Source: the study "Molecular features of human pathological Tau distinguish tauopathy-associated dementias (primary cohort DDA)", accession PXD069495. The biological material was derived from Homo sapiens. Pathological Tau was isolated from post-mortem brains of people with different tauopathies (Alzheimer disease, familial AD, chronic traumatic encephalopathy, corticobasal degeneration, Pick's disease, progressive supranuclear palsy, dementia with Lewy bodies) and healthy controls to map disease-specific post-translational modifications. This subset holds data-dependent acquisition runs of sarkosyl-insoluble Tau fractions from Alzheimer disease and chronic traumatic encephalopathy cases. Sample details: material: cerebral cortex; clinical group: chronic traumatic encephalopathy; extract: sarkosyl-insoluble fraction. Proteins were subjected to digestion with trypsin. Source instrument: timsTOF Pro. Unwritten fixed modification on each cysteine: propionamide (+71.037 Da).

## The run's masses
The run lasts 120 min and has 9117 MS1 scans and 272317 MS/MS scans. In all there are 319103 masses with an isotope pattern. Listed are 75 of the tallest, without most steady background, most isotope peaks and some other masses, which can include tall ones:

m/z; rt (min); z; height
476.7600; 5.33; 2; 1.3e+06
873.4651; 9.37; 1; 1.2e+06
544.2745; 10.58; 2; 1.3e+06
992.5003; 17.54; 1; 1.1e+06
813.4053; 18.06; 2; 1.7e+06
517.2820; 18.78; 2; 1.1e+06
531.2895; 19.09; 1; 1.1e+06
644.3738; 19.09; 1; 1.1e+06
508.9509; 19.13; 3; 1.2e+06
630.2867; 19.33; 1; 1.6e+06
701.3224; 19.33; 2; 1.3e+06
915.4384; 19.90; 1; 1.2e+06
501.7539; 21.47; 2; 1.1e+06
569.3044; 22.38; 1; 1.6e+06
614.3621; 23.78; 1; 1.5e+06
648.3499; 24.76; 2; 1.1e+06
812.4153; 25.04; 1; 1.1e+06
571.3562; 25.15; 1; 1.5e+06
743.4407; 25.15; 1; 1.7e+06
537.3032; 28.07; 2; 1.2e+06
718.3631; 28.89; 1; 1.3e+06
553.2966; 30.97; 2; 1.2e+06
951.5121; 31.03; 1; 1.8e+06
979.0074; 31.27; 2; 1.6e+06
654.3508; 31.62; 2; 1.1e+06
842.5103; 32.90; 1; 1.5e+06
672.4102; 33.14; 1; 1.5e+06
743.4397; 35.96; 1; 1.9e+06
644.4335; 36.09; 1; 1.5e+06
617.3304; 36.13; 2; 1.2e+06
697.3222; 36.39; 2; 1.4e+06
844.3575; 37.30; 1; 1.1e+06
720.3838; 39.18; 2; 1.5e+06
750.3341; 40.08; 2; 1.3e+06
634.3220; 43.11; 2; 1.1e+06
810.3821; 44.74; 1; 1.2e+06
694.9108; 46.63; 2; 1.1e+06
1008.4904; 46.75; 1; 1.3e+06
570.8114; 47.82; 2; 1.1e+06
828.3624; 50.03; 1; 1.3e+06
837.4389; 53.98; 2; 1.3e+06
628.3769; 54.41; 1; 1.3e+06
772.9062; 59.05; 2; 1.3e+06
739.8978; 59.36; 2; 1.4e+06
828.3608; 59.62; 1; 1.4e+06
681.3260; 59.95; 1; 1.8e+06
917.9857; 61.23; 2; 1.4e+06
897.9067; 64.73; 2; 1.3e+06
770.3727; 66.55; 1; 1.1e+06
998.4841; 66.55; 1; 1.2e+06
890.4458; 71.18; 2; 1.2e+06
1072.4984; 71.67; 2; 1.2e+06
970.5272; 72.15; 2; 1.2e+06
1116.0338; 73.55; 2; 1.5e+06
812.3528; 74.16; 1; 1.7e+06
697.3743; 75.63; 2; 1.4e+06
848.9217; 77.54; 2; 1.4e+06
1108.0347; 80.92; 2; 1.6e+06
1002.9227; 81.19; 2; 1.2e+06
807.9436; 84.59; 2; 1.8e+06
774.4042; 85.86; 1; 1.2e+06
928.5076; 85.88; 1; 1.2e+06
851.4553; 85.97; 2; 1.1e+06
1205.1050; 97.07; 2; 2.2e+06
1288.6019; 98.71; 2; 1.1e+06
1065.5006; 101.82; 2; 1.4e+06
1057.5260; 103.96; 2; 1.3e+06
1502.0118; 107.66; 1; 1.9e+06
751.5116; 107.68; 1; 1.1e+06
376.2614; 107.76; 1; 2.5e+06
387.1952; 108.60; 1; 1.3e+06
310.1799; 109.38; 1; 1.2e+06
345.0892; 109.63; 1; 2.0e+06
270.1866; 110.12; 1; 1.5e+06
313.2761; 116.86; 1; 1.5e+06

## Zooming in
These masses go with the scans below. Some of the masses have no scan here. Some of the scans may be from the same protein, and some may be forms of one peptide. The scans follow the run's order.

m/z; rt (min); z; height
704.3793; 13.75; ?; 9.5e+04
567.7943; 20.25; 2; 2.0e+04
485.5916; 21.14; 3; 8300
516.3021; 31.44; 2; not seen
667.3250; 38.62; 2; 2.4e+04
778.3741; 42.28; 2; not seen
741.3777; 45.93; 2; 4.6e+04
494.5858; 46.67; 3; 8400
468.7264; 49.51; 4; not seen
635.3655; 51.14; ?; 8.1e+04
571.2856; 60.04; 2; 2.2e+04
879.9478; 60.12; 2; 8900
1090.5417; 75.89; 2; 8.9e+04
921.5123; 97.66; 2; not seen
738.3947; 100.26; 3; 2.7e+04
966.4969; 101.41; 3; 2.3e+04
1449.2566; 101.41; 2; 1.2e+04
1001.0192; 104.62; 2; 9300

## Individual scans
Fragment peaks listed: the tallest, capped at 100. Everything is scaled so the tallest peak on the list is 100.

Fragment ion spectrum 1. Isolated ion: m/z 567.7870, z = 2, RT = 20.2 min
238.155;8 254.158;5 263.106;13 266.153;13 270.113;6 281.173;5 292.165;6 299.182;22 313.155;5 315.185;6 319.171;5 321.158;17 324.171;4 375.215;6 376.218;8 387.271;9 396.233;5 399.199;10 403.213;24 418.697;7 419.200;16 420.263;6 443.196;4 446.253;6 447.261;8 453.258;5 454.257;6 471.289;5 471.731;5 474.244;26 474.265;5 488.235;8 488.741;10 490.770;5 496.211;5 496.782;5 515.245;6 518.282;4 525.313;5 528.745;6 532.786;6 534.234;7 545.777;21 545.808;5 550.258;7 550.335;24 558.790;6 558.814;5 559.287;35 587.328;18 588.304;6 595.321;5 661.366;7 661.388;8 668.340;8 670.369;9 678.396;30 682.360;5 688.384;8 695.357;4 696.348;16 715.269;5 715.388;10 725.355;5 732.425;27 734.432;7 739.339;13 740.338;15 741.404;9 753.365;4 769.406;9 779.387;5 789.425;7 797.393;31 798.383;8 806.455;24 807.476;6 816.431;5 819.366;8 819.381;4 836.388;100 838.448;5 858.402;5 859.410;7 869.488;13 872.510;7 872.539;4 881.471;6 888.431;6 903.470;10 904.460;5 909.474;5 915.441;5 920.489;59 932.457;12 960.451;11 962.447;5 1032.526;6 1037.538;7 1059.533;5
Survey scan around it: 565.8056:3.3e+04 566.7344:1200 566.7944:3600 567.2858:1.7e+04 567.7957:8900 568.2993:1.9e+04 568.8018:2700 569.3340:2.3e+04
Rank 1: AARPGDAGTYR [99%]
From: Immunoglobulin superfamily member 8 (IGSF8, Q969P0)
Assigned peaks: 739.339 y7 | 836.388 y8 | 418.697 y8++ | 299.182 b3 | 396.233 b4 | 453.258 b5 | 696.348 b8 | 797.393 b9 | 399.199 b9++ | 960.451 b10 | 321.158 y2-NH3 | 550.258 y5-NH3 | 819.366 y8-NH3 | 488.235 y9-NH3++ | 281.173 b3-H2O | 779.387 b9-H2O | 471.731 b10-H2O++ | 932.457 a10 | 558.790 p-H2O++

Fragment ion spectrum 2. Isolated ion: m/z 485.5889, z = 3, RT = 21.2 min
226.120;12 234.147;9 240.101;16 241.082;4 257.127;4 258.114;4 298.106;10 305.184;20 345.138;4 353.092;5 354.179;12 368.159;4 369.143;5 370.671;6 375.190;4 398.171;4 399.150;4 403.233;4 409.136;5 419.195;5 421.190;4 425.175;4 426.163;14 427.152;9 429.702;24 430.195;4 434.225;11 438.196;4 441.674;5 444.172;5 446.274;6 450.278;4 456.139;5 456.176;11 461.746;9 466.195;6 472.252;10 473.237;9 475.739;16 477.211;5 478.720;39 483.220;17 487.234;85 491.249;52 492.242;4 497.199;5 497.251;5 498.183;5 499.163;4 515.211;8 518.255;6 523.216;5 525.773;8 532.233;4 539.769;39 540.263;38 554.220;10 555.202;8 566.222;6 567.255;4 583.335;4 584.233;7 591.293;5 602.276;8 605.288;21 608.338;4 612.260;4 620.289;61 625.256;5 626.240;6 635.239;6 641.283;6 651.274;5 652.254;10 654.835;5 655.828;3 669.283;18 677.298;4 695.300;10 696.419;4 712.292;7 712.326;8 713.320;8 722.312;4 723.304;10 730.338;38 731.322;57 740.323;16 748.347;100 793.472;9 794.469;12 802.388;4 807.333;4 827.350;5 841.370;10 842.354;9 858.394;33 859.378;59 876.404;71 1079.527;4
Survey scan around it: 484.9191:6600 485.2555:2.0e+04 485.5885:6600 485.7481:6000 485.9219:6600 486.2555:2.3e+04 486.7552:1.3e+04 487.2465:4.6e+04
Rank 1: QEES(-18.01)QRPIQMVK [20%] / QEE(-18.01)SQRPIQMVK [15%] / something unlisted [65%]
The peaks do not settle the modification site.
From: EH domain-containing protein 3 (EHD3, Q9NZN3), if the peptide is right
Assigned peaks for the first candidate: 456.176 b4 | 584.233 b5 | 370.671 b6++ | 419.195 b7++ | 475.739 b8++ | 539.769 b9++ | 605.288 b10++ | 654.835 y11-H2O++ | 240.101 b2-H2O | 241.082 b2-NH3 | 369.143 b3-H2O | 566.222 b5-H2O | 723.304 b6-NH3

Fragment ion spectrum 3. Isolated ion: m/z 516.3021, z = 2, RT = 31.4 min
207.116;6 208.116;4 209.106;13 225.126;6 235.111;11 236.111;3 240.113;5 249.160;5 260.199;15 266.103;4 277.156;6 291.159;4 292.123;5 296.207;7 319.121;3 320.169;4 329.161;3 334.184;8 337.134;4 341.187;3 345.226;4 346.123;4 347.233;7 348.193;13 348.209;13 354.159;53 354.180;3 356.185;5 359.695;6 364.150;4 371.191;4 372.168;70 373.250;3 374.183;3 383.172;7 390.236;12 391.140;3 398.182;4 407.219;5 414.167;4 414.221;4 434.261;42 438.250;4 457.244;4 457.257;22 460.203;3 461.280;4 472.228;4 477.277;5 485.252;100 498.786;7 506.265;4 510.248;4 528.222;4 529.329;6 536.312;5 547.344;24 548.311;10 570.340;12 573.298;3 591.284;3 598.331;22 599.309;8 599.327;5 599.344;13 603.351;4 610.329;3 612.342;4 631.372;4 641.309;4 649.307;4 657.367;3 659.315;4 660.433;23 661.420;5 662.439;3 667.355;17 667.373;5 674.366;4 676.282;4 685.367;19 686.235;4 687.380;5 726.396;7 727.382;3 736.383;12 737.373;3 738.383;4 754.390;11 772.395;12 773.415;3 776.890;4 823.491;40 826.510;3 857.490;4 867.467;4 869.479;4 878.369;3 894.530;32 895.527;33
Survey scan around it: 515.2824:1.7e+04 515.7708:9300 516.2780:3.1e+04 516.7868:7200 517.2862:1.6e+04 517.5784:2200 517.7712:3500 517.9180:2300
Rank 1: HAYIISSLK [99%]
From: EH domain-containing protein 3 (EHD3, Q9NZN3) (or a close relative)
Assigned peaks: 260.199 y2 | 347.233 y3 | 434.261 y4 | 547.344 y5 | 660.433 y6 | 823.491 y7 | 894.530 y8 | 209.106 b2 | 372.168 b3 | 485.252 b4 | 598.331 b5 | 685.367 b6 | 772.395 b7 | 529.329 y5-H2O | 354.159 b3-H2O | 667.355 b6-H2O | 334.184 b6-H2O++ | 754.390 b7-H2O | 867.467 b8-H2O | 457.257 a4 | 570.340 a5 | 249.160 YI-CO internal | 277.156 YI internal | 348.193 AYI internal | 390.236 YII internal | 461.280 AYII internal | 895.527 y8 iso1

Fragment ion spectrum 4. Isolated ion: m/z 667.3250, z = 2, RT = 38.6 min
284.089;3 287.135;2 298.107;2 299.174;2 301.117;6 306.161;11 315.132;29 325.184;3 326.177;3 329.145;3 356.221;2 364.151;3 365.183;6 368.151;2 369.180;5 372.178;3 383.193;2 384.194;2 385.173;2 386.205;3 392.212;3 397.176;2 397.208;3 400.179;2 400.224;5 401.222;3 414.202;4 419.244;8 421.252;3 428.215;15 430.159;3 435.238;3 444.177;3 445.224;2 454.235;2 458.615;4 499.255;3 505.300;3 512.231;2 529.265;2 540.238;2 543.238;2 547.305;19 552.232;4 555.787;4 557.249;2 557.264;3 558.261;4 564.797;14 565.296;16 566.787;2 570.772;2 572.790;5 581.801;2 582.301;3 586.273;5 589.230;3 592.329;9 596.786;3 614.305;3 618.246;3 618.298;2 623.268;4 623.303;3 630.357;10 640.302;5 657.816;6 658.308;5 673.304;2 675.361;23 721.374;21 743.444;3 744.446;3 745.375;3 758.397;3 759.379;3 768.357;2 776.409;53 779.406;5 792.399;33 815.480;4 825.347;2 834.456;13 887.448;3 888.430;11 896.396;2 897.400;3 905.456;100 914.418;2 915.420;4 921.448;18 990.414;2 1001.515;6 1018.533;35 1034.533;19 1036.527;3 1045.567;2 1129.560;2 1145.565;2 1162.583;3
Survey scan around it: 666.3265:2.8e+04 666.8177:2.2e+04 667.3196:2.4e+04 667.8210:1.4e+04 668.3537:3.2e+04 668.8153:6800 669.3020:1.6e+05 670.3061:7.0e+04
Rank 1: ADQIETQQLMR at M+1 [90%]
From: EH domain-containing protein 3 (EHD3, Q9NZN3) (or a close relative)
Assigned peaks: 306.161 y2 | 419.244 y3 | 547.305 y4 | 675.361 y5 | 776.409 y6 | 905.456 y7 | 1018.533 y8 | 315.132 b3 | 428.215 b4 | 557.249 b5 | 658.308 b6 | 914.418 b8 | 758.397 y6-H2O | 759.379 y6-NH3 | 887.448 y7-H2O | 888.430 y7-NH3 | 1001.515 y8-NH3 | 1129.560 y9-NH3 | 564.797 y9-H2O++ | 565.296 y9-NH3++ | 298.107 b3-NH3 | 540.238 b5-NH3 | 640.302 b6-H2O | 768.357 b7-H2O | 896.396 b8-H2O | 897.400 b8-NH3 | 287.135 a3 | 529.265 a5 | 657.816 p-H2O++ | 915.420 b8 iso1

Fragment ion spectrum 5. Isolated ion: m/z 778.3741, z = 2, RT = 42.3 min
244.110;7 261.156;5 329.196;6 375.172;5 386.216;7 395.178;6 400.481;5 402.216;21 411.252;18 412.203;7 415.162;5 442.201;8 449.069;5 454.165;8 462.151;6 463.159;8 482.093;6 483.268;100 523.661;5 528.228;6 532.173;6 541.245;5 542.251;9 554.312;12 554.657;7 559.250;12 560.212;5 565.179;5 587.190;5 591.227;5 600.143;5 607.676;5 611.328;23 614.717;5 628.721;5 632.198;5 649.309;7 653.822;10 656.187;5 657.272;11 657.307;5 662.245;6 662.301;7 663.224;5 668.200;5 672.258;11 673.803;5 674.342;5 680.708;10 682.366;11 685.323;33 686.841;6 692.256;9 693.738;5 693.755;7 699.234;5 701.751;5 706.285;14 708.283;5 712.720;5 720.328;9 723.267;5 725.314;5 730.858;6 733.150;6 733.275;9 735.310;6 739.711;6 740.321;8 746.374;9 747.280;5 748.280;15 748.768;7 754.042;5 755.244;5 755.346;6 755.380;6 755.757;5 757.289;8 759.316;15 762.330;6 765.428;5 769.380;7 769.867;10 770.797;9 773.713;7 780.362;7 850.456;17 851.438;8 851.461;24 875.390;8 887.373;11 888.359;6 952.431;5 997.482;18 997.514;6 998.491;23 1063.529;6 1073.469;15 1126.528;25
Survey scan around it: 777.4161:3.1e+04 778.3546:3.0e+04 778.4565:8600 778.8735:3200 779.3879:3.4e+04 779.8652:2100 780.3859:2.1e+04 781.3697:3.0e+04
Rank 1: SVGWEM(+15.99)APAGAPGPGR [99%]
From: Immunoglobulin superfamily member 8 (IGSF8, Q969P0)
Assigned peaks: 329.196 y3 | 386.216 y4 | 483.268 y5 | 554.312 y6 | 611.328 y7 | 682.366 y8 | 850.456 y10 | 997.482 y11 | 1126.528 y12 | 685.323 y14++ | 559.250 b5 | 706.285 b6 | 1073.469 b11 | 412.203 b4-H2O | 541.245 b5-H2O | 759.316 b7-H2O | 746.374 p-CH4SO++ | 769.867 p-NH3++

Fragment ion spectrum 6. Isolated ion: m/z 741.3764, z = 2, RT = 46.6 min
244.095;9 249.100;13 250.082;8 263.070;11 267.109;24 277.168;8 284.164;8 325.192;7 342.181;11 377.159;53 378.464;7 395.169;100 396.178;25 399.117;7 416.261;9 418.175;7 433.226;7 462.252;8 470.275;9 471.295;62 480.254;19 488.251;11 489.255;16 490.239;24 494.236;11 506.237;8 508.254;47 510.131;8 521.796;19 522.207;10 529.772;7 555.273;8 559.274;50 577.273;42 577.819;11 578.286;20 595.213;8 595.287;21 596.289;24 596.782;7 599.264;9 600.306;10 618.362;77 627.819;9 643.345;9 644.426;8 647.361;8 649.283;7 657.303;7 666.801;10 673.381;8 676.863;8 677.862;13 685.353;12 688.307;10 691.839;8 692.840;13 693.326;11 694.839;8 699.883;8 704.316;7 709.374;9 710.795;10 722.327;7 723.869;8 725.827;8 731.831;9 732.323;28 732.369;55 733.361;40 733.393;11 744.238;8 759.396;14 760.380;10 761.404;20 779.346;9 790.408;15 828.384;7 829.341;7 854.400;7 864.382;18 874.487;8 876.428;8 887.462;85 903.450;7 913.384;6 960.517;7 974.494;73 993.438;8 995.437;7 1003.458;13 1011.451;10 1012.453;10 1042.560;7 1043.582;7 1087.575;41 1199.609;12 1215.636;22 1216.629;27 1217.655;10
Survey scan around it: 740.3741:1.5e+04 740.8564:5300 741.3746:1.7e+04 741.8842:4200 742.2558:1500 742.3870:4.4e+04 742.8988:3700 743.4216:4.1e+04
Rank 1: EHQISPGDFPNLK [99%]
From: EH domain-containing protein 3 (EHD3, Q9NZN3)
Assigned peaks: 471.295 y4 | 618.362 y5 | 733.393 y6 | 790.408 y7 | 887.462 y8 | 974.494 y9 | 1087.575 y10 | 1215.636 y11 | 676.863 y12++ | 267.109 b2 | 395.169 b3 | 508.254 b4 | 595.287 b5 | 864.382 b8 | 1011.451 b9 | 506.237 b9++ | 249.100 b2-H2O | 377.159 b3-H2O | 490.239 b4-H2O | 577.273 b5-H2O | 732.323 b7-NH3 | 993.438 b9-H2O | 480.254 a4 | 732.369 p-H2O++ | 1012.453 b9 iso1

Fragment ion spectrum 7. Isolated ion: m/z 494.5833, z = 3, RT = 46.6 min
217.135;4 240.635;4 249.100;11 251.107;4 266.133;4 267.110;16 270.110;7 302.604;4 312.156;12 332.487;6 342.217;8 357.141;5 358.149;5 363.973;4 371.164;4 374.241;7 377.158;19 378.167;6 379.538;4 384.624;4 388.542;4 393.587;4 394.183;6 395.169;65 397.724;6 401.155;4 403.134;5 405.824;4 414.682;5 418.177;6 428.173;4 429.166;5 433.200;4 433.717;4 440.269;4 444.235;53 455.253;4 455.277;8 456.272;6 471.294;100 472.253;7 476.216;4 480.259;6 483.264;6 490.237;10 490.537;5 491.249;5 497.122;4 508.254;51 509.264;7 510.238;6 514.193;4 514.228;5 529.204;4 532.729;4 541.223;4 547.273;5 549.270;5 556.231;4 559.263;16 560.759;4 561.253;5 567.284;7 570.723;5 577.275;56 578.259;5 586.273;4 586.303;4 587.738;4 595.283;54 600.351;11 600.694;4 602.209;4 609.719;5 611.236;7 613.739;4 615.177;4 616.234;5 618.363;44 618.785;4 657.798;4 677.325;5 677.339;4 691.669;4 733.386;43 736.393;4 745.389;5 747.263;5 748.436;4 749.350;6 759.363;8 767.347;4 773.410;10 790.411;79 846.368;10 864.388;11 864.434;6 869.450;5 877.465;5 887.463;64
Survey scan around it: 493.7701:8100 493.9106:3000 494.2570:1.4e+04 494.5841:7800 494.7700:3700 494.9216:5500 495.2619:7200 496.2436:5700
Same neutral mass as scan 6, in a different charge state and at about the same time. The peaks in common include that scan's b4, b5, b8, y4, y5, y6, y7 and y8.
Rank 1: EHQISPGDFPNLK [99%]
From: EH domain-containing protein 3 (EHD3, Q9NZN3)
Assigned peaks: 374.241 y3 | 471.294 y4 | 618.363 y5 | 733.386 y6 | 790.411 y7 | 887.463 y8 | 444.235 y8++ | 267.110 b2 | 395.169 b3 | 508.254 b4 | 595.283 b5 | 864.388 b8 | 869.450 y8-H2O | 249.100 b2-H2O | 377.158 b3-H2O | 490.237 b4-H2O | 577.275 b5-H2O | 578.259 b5-NH3 | 846.368 b8-H2O | 480.259 a4 | 270.110 PGD internal | 357.141 SPGD internal | 472.253 FPNL internal | 514.228 PGDFP internal

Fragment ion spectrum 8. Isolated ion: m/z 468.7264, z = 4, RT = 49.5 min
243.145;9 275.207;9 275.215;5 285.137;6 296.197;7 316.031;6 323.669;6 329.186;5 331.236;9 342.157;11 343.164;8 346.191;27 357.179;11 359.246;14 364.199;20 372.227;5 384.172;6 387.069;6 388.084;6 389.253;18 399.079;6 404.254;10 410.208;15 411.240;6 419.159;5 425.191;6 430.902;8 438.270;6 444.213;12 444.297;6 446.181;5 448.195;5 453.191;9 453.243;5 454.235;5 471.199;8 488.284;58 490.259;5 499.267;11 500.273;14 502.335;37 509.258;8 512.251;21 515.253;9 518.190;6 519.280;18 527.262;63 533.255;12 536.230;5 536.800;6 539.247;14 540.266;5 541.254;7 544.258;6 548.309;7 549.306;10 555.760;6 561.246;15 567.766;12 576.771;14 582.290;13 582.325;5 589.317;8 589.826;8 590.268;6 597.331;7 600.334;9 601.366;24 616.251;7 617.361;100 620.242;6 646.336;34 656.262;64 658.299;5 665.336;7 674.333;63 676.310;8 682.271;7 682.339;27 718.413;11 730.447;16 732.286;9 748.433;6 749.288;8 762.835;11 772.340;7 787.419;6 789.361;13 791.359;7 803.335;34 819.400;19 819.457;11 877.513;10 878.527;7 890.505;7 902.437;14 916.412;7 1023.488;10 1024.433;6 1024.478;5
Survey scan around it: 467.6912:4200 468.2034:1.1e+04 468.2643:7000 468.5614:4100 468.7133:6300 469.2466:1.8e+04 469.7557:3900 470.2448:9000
Rank 1: ISLQDYEGFHYDKEK [90%]
From: Diacylglycerol kinase iota (DGKI, O75912)
Assigned peaks: 404.254 y3 | 519.280 y4 | 682.339 y5 | 819.400 y6 | 410.208 y6++ | 1023.488 y8 | 512.251 y8++ | 576.771 y9++ | 658.299 y10++ | 567.766 y9-H2O++ | 296.197 b3-H2O | 540.266 b5-NH3

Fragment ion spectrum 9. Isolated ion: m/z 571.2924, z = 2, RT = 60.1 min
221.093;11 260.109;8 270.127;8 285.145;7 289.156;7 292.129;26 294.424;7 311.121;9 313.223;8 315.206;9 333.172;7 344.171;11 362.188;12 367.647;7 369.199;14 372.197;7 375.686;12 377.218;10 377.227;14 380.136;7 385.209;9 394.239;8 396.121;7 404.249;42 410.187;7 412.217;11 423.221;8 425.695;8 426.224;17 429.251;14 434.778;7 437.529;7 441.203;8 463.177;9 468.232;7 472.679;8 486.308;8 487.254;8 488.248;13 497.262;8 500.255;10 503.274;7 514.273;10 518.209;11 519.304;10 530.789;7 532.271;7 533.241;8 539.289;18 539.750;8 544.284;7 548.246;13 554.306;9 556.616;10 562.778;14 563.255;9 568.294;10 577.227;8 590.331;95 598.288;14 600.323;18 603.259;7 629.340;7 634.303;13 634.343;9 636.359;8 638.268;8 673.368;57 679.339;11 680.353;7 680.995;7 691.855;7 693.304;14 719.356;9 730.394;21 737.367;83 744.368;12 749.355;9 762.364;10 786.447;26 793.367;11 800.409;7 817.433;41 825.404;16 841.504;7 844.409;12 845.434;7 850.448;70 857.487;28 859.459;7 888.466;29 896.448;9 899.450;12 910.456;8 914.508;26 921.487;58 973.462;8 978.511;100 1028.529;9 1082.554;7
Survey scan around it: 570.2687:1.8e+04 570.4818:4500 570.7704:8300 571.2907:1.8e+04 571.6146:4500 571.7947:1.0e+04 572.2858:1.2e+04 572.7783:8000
Rank 1: YGALM(+15.99)WSLGK [99%]
From: EH domain-containing protein 3 (EHD3, Q9NZN3) (or a close relative)
Assigned peaks: 404.249 y4 | 590.331 y5 | 737.367 y6 | 850.448 y7 | 921.487 y8 | 978.511 y9 | 221.093 b2 | 292.129 b3 | 673.368 y6-CH4SO | 719.356 y6-H2O | 786.447 y7-CH4SO | 857.487 y8-CH4SO | 914.508 y9-CH4SO | 488.248 b5-CH4SO | 539.289 p-CH4SO++ | 562.778 p-NH3++

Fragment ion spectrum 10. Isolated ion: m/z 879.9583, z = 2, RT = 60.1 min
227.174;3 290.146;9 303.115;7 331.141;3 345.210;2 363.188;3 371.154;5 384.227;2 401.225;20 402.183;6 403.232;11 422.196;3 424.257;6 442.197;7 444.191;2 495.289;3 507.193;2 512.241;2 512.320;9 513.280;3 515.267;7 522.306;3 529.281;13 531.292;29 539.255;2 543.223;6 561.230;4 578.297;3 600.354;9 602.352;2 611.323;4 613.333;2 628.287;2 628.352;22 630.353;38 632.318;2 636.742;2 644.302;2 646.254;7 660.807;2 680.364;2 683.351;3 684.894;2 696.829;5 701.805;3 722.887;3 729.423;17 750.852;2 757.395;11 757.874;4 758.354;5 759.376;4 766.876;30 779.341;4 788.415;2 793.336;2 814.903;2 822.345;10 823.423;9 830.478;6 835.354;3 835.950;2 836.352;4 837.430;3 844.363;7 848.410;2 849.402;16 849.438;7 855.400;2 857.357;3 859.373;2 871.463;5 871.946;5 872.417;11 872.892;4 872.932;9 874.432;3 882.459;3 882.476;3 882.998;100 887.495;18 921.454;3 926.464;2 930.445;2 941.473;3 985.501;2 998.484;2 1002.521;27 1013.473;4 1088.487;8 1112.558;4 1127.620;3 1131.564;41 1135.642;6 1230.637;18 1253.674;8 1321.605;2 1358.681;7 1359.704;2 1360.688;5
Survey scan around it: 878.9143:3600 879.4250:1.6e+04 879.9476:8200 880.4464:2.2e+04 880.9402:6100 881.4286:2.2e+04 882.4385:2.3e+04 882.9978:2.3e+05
Rank 1: ILCQVEDGTVVQLDR [99%]
From: Diacylglycerol kinase iota (DGKI, O75912)
Assigned peaks: 290.146 y2 | 403.232 y3 | 531.292 y4 | 630.353 y5 | 729.423 y6 | 830.478 y7 | 887.495 y8 | 1002.521 y9 | 1131.564 y10 | 1230.637 y11 | 1358.681 y12 | 766.876 y13++ | 823.423 y14++ | 227.174 b2 | 401.225 b3 | 529.281 b4 | 628.352 b5 | 757.395 b6 | 872.417 b7 | 513.280 y4-H2O | 613.333 y5-NH3 | 985.501 y9-NH3 | 757.874 y13-H2O++ | 758.354 y13-NH3++ | 814.903 y14-NH3++ | 611.323 b5-NH3 | 855.400 b7-NH3 | 1013.473 b9-NH3 | 600.354 a5 | 303.115 CQ internal | 402.183 CQV internal | 515.267 LCQV internal

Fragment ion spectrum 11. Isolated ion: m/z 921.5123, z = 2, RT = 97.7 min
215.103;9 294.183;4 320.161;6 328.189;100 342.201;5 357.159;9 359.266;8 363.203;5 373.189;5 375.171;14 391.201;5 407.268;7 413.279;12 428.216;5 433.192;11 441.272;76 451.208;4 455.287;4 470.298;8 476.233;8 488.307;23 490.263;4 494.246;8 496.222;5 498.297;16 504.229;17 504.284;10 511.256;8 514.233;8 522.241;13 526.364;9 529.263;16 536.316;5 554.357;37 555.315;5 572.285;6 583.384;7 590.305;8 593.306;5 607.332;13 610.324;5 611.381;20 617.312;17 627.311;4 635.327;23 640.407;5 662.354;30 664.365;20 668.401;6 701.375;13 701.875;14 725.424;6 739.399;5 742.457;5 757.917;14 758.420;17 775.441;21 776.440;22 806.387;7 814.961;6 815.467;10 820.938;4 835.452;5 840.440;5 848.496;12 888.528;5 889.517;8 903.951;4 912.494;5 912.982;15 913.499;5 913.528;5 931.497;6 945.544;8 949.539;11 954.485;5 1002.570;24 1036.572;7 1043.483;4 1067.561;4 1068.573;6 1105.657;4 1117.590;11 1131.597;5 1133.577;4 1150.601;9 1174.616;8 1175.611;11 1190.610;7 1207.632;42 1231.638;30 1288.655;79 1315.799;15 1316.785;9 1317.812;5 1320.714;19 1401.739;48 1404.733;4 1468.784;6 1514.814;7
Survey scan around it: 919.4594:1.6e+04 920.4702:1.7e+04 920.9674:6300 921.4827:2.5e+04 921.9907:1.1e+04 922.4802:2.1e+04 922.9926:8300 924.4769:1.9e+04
Rank 1: DVLILGGGDGGILCEIVK [99%]
From: Spermine synthase (SMS, P52788)
Assigned peaks: 359.266 y3 | 488.307 y4 | 662.354 y5 | 775.441 y6 | 888.528 y7 | 945.544 y8 | 1002.570 y9 | 1117.590 y10 | 1174.616 y11 | 1231.638 y12 | 1288.655 y13 | 1401.739 y14 | 701.375 y14++ | 1514.814 y15 | 757.917 y15++ | 215.103 b2 | 328.189 b3 | 441.272 b4 | 554.357 b5 | 611.381 b6 | 668.401 b7 | 725.424 b8 | 840.440 b9 | 954.485 b11 | 1067.561 b12 | 470.298 y4-H2O | 758.420 y6-NH3 | 413.279 a4 | 526.364 a5 | 583.384 a6 | 640.407 a7 | 912.494 p-H2O++ | 912.982 p-NH3++ | 342.201 EIV internal | 701.875 y14++ iso1 | 1068.573 b12 iso1 | 1175.611 y11 iso1
Another precursor seems to contribute: MAATFIGNSTAIQELFK (2+, m/z 921.47): 294.183 y2 | 375.171 b4 | 407.268 y3 | 522.241 b5 | 635.327 b6 | 664.365 y5 | 806.387 b8 | 949.539 y8 | 1036.572 y9 | 1207.632 y11 | 1320.714 y12

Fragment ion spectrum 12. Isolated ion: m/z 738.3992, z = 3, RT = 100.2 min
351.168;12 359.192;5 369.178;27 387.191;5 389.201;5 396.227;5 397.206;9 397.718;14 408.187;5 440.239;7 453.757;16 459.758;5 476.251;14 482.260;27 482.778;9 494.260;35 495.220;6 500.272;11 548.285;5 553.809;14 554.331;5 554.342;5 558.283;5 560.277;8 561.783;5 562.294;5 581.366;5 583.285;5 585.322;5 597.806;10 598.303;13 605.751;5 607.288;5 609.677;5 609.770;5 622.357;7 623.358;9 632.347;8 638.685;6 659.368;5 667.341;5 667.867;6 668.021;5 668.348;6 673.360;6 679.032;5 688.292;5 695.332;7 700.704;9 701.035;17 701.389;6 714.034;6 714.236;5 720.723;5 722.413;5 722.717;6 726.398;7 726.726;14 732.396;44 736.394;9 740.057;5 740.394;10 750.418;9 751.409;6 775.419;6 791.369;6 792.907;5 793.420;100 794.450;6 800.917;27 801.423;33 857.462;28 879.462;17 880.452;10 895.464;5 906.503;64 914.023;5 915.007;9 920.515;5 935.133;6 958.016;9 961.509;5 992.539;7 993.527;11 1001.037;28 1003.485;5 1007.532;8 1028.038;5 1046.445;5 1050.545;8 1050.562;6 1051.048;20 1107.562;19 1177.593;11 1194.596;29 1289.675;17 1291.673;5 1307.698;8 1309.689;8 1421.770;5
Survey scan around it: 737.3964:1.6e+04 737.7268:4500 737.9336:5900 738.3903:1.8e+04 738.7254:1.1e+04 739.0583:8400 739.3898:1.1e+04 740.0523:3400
Rank 1: not identified

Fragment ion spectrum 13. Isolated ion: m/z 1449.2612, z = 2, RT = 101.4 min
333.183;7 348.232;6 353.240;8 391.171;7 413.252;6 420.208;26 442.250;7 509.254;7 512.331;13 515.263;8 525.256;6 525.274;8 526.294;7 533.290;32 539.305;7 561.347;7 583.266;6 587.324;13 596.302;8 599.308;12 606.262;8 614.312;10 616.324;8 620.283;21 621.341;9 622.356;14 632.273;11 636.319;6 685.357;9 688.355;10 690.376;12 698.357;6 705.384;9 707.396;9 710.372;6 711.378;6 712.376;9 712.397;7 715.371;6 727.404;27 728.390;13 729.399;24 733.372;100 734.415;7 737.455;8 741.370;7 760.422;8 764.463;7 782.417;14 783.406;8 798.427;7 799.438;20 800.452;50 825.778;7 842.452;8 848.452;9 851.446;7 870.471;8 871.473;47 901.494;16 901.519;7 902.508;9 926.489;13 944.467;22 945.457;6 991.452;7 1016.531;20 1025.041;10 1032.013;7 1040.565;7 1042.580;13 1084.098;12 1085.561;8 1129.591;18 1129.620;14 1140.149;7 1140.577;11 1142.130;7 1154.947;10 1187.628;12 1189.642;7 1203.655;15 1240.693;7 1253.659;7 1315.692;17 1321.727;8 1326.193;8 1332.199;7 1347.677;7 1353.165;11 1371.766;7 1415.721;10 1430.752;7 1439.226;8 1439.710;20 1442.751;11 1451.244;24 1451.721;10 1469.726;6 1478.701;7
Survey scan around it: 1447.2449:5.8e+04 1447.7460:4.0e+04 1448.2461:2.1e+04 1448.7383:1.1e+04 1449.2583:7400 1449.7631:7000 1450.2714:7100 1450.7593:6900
Rank 1: FVCAQLPNPVLESISVIDTPGILSGEK [99%]
From: EH domain-containing protein 3 (EHD3, Q9NZN3)
Assigned peaks: 333.183 y3 | 420.208 y4 | 533.290 y5 | 800.452 y8 | 901.494 y9 | 1016.531 y10 | 1129.620 y11 | 1315.692 y13 | 1203.655 y23++ | 1326.193 y25++ | 620.283 b5 | 733.372 b6 | 944.467 b8 | 1140.577 b10 | 1253.659 b11 | 1469.726 b13 | 870.471 y17-H2O++ | 715.371 b6-H2O | 1451.721 b13-H2O

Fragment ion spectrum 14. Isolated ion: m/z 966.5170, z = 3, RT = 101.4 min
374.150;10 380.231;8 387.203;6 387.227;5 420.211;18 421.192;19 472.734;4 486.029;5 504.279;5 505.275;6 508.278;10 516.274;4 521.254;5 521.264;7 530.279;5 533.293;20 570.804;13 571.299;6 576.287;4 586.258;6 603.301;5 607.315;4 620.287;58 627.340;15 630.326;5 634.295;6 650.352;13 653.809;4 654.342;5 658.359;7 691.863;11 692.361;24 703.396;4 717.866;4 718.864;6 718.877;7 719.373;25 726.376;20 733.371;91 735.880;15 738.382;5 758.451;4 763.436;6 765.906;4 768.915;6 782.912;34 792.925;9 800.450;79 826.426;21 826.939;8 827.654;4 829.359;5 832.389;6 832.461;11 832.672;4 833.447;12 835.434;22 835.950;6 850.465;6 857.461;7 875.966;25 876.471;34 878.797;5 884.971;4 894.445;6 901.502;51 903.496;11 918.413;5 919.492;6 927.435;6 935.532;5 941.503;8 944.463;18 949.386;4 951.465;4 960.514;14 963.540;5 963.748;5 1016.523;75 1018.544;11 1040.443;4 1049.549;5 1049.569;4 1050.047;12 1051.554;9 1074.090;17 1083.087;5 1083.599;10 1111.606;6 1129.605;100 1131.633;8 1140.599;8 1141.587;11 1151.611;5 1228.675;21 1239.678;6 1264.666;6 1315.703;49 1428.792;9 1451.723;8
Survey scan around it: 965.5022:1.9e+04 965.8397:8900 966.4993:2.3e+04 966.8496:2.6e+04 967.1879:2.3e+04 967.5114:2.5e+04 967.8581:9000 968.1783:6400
Same neutral mass as scan 13, at another charge and at about the same time. Recurring here: scan 13's b10, y4, y5, y8, y9, y10, y11 and y13.
Rank 1: FVCAQLPNPVLESISVIDTPGILSGEK [99%]
From: EH domain-containing protein 3 (EHD3, Q9NZN3)
Assigned peaks: 420.211 y4 | 533.293 y5 | 703.396 y7 | 800.450 y8 | 901.502 y9 | 1016.523 y10 | 1129.605 y11 | 1228.675 y12 | 1315.703 y13 | 658.359 y13++ | 1428.792 y14 | 1083.087 y21++ | 421.192 b3 | 620.287 b5 | 733.371 b6 | 944.463 b8 | 1140.599 b10 | 1111.606 y11-H2O | 1074.090 y21-H2O++ | 927.435 b8-NH3 | 1451.723 b13-H2O | 960.514 p-H2O+++ | 374.150 CAQ internal | 650.352 PNPVLE internal

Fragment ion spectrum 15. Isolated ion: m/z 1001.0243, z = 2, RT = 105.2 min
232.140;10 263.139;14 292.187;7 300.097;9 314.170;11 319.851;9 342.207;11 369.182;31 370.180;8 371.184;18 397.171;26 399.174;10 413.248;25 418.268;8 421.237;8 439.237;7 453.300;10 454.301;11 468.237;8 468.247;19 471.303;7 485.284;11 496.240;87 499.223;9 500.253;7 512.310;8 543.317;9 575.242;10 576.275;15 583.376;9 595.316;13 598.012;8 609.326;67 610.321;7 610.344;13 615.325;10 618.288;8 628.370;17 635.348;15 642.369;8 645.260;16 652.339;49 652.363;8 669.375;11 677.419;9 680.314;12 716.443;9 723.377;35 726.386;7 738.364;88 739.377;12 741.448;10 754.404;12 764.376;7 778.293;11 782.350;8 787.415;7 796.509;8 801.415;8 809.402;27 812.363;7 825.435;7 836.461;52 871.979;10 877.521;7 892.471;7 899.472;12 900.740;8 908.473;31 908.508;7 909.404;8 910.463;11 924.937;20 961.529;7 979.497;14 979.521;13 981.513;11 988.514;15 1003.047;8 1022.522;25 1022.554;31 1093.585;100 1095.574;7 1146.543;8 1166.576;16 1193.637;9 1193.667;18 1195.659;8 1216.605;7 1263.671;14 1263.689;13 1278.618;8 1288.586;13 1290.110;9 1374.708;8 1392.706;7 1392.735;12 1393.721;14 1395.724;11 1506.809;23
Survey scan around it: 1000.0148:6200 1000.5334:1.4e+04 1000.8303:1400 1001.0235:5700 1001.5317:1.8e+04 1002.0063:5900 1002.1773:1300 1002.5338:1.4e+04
Rank 1: (-18.01)-EEGVVLEAVAWLAGGTVYR [75%] / something unlisted [25%]
From: Immunoglobulin superfamily member 8 (IGSF8, Q969P0), if the peptide is right
Assigned peaks: 595.316 y5 | 652.339 y6 | 723.377 y7 | 836.461 y8 | 1022.554 y9 | 1093.585 y10 | 1263.689 y12 | 1392.735 y13 | 397.171 b4 | 496.240 b5 | 609.326 b6 | 738.364 b7 | 809.402 b8 | 908.473 b9 | 979.521 b10 | 1374.708 y13-H2O | 871.979 y17-H2O++ | 468.247 a5 | 263.139 VY internal | 314.170 LEA internal

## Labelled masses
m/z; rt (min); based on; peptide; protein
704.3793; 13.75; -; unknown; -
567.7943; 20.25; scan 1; AARPGDAGTYR; IGSF8
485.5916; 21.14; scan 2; QEES(-18.01)QRPIQMVK (only a guess); EHD3, if the peptide is right
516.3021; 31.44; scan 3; HAYIISSLK; EHD3 (or a close relative)
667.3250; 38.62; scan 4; ADQIETQQLMR at M+1; EHD3 (or a close relative)
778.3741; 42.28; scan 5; SVGWEM(+15.99)APAGAPGPGR; IGSF8
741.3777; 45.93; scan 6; EHQISPGDFPNLK; EHD3
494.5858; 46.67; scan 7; EHQISPGDFPNLK; EHD3
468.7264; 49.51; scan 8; ISLQDYEGFHYDKEK; DGKI
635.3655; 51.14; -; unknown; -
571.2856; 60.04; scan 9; YGALM(+15.99)WSLGK; EHD3 (or a close relative)
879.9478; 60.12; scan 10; ILCQVEDGTVVQLDR; DGKI
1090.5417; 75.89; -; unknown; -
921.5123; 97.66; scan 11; DVLILGGGDGGILCEIVK; SMS
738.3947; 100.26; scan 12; unknown; -
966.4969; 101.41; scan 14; FVCAQLPNPVLESISVIDTPGILSGEK; EHD3
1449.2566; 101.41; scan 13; FVCAQLPNPVLESISVIDTPGILSGEK; EHD3
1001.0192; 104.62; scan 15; (-18.01)-EEGVVLEAVAWLAGGTVYR (uncertain); IGSF8, if the peptide is right

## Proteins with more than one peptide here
- Scans 1 and 5: 2 peptides of Immunoglobulin superfamily member 8 (IGSF8, Q969P0). These scans cover residues 342-357 and 395-405 of its 613 residues. Scan 15 may belong here too.
- Scans 3, 4, 6, 7, 9, 13 and 14: 5 peptides of EH domain-containing protein 3 (EHD3, Q9NZN3). These scans cover residues 136-162, 221-231, 233-242, 307-315 and 345-357 of its 535 residues. 3 of the peptides could also come from a close relative. Scan 2 may belong here too.
- Scans 8 and 10: 2 peptides of Diacylglycerol kinase iota (DGKI, O75912). These scans cover residues 485-499 and 731-745 of its 1057 residues.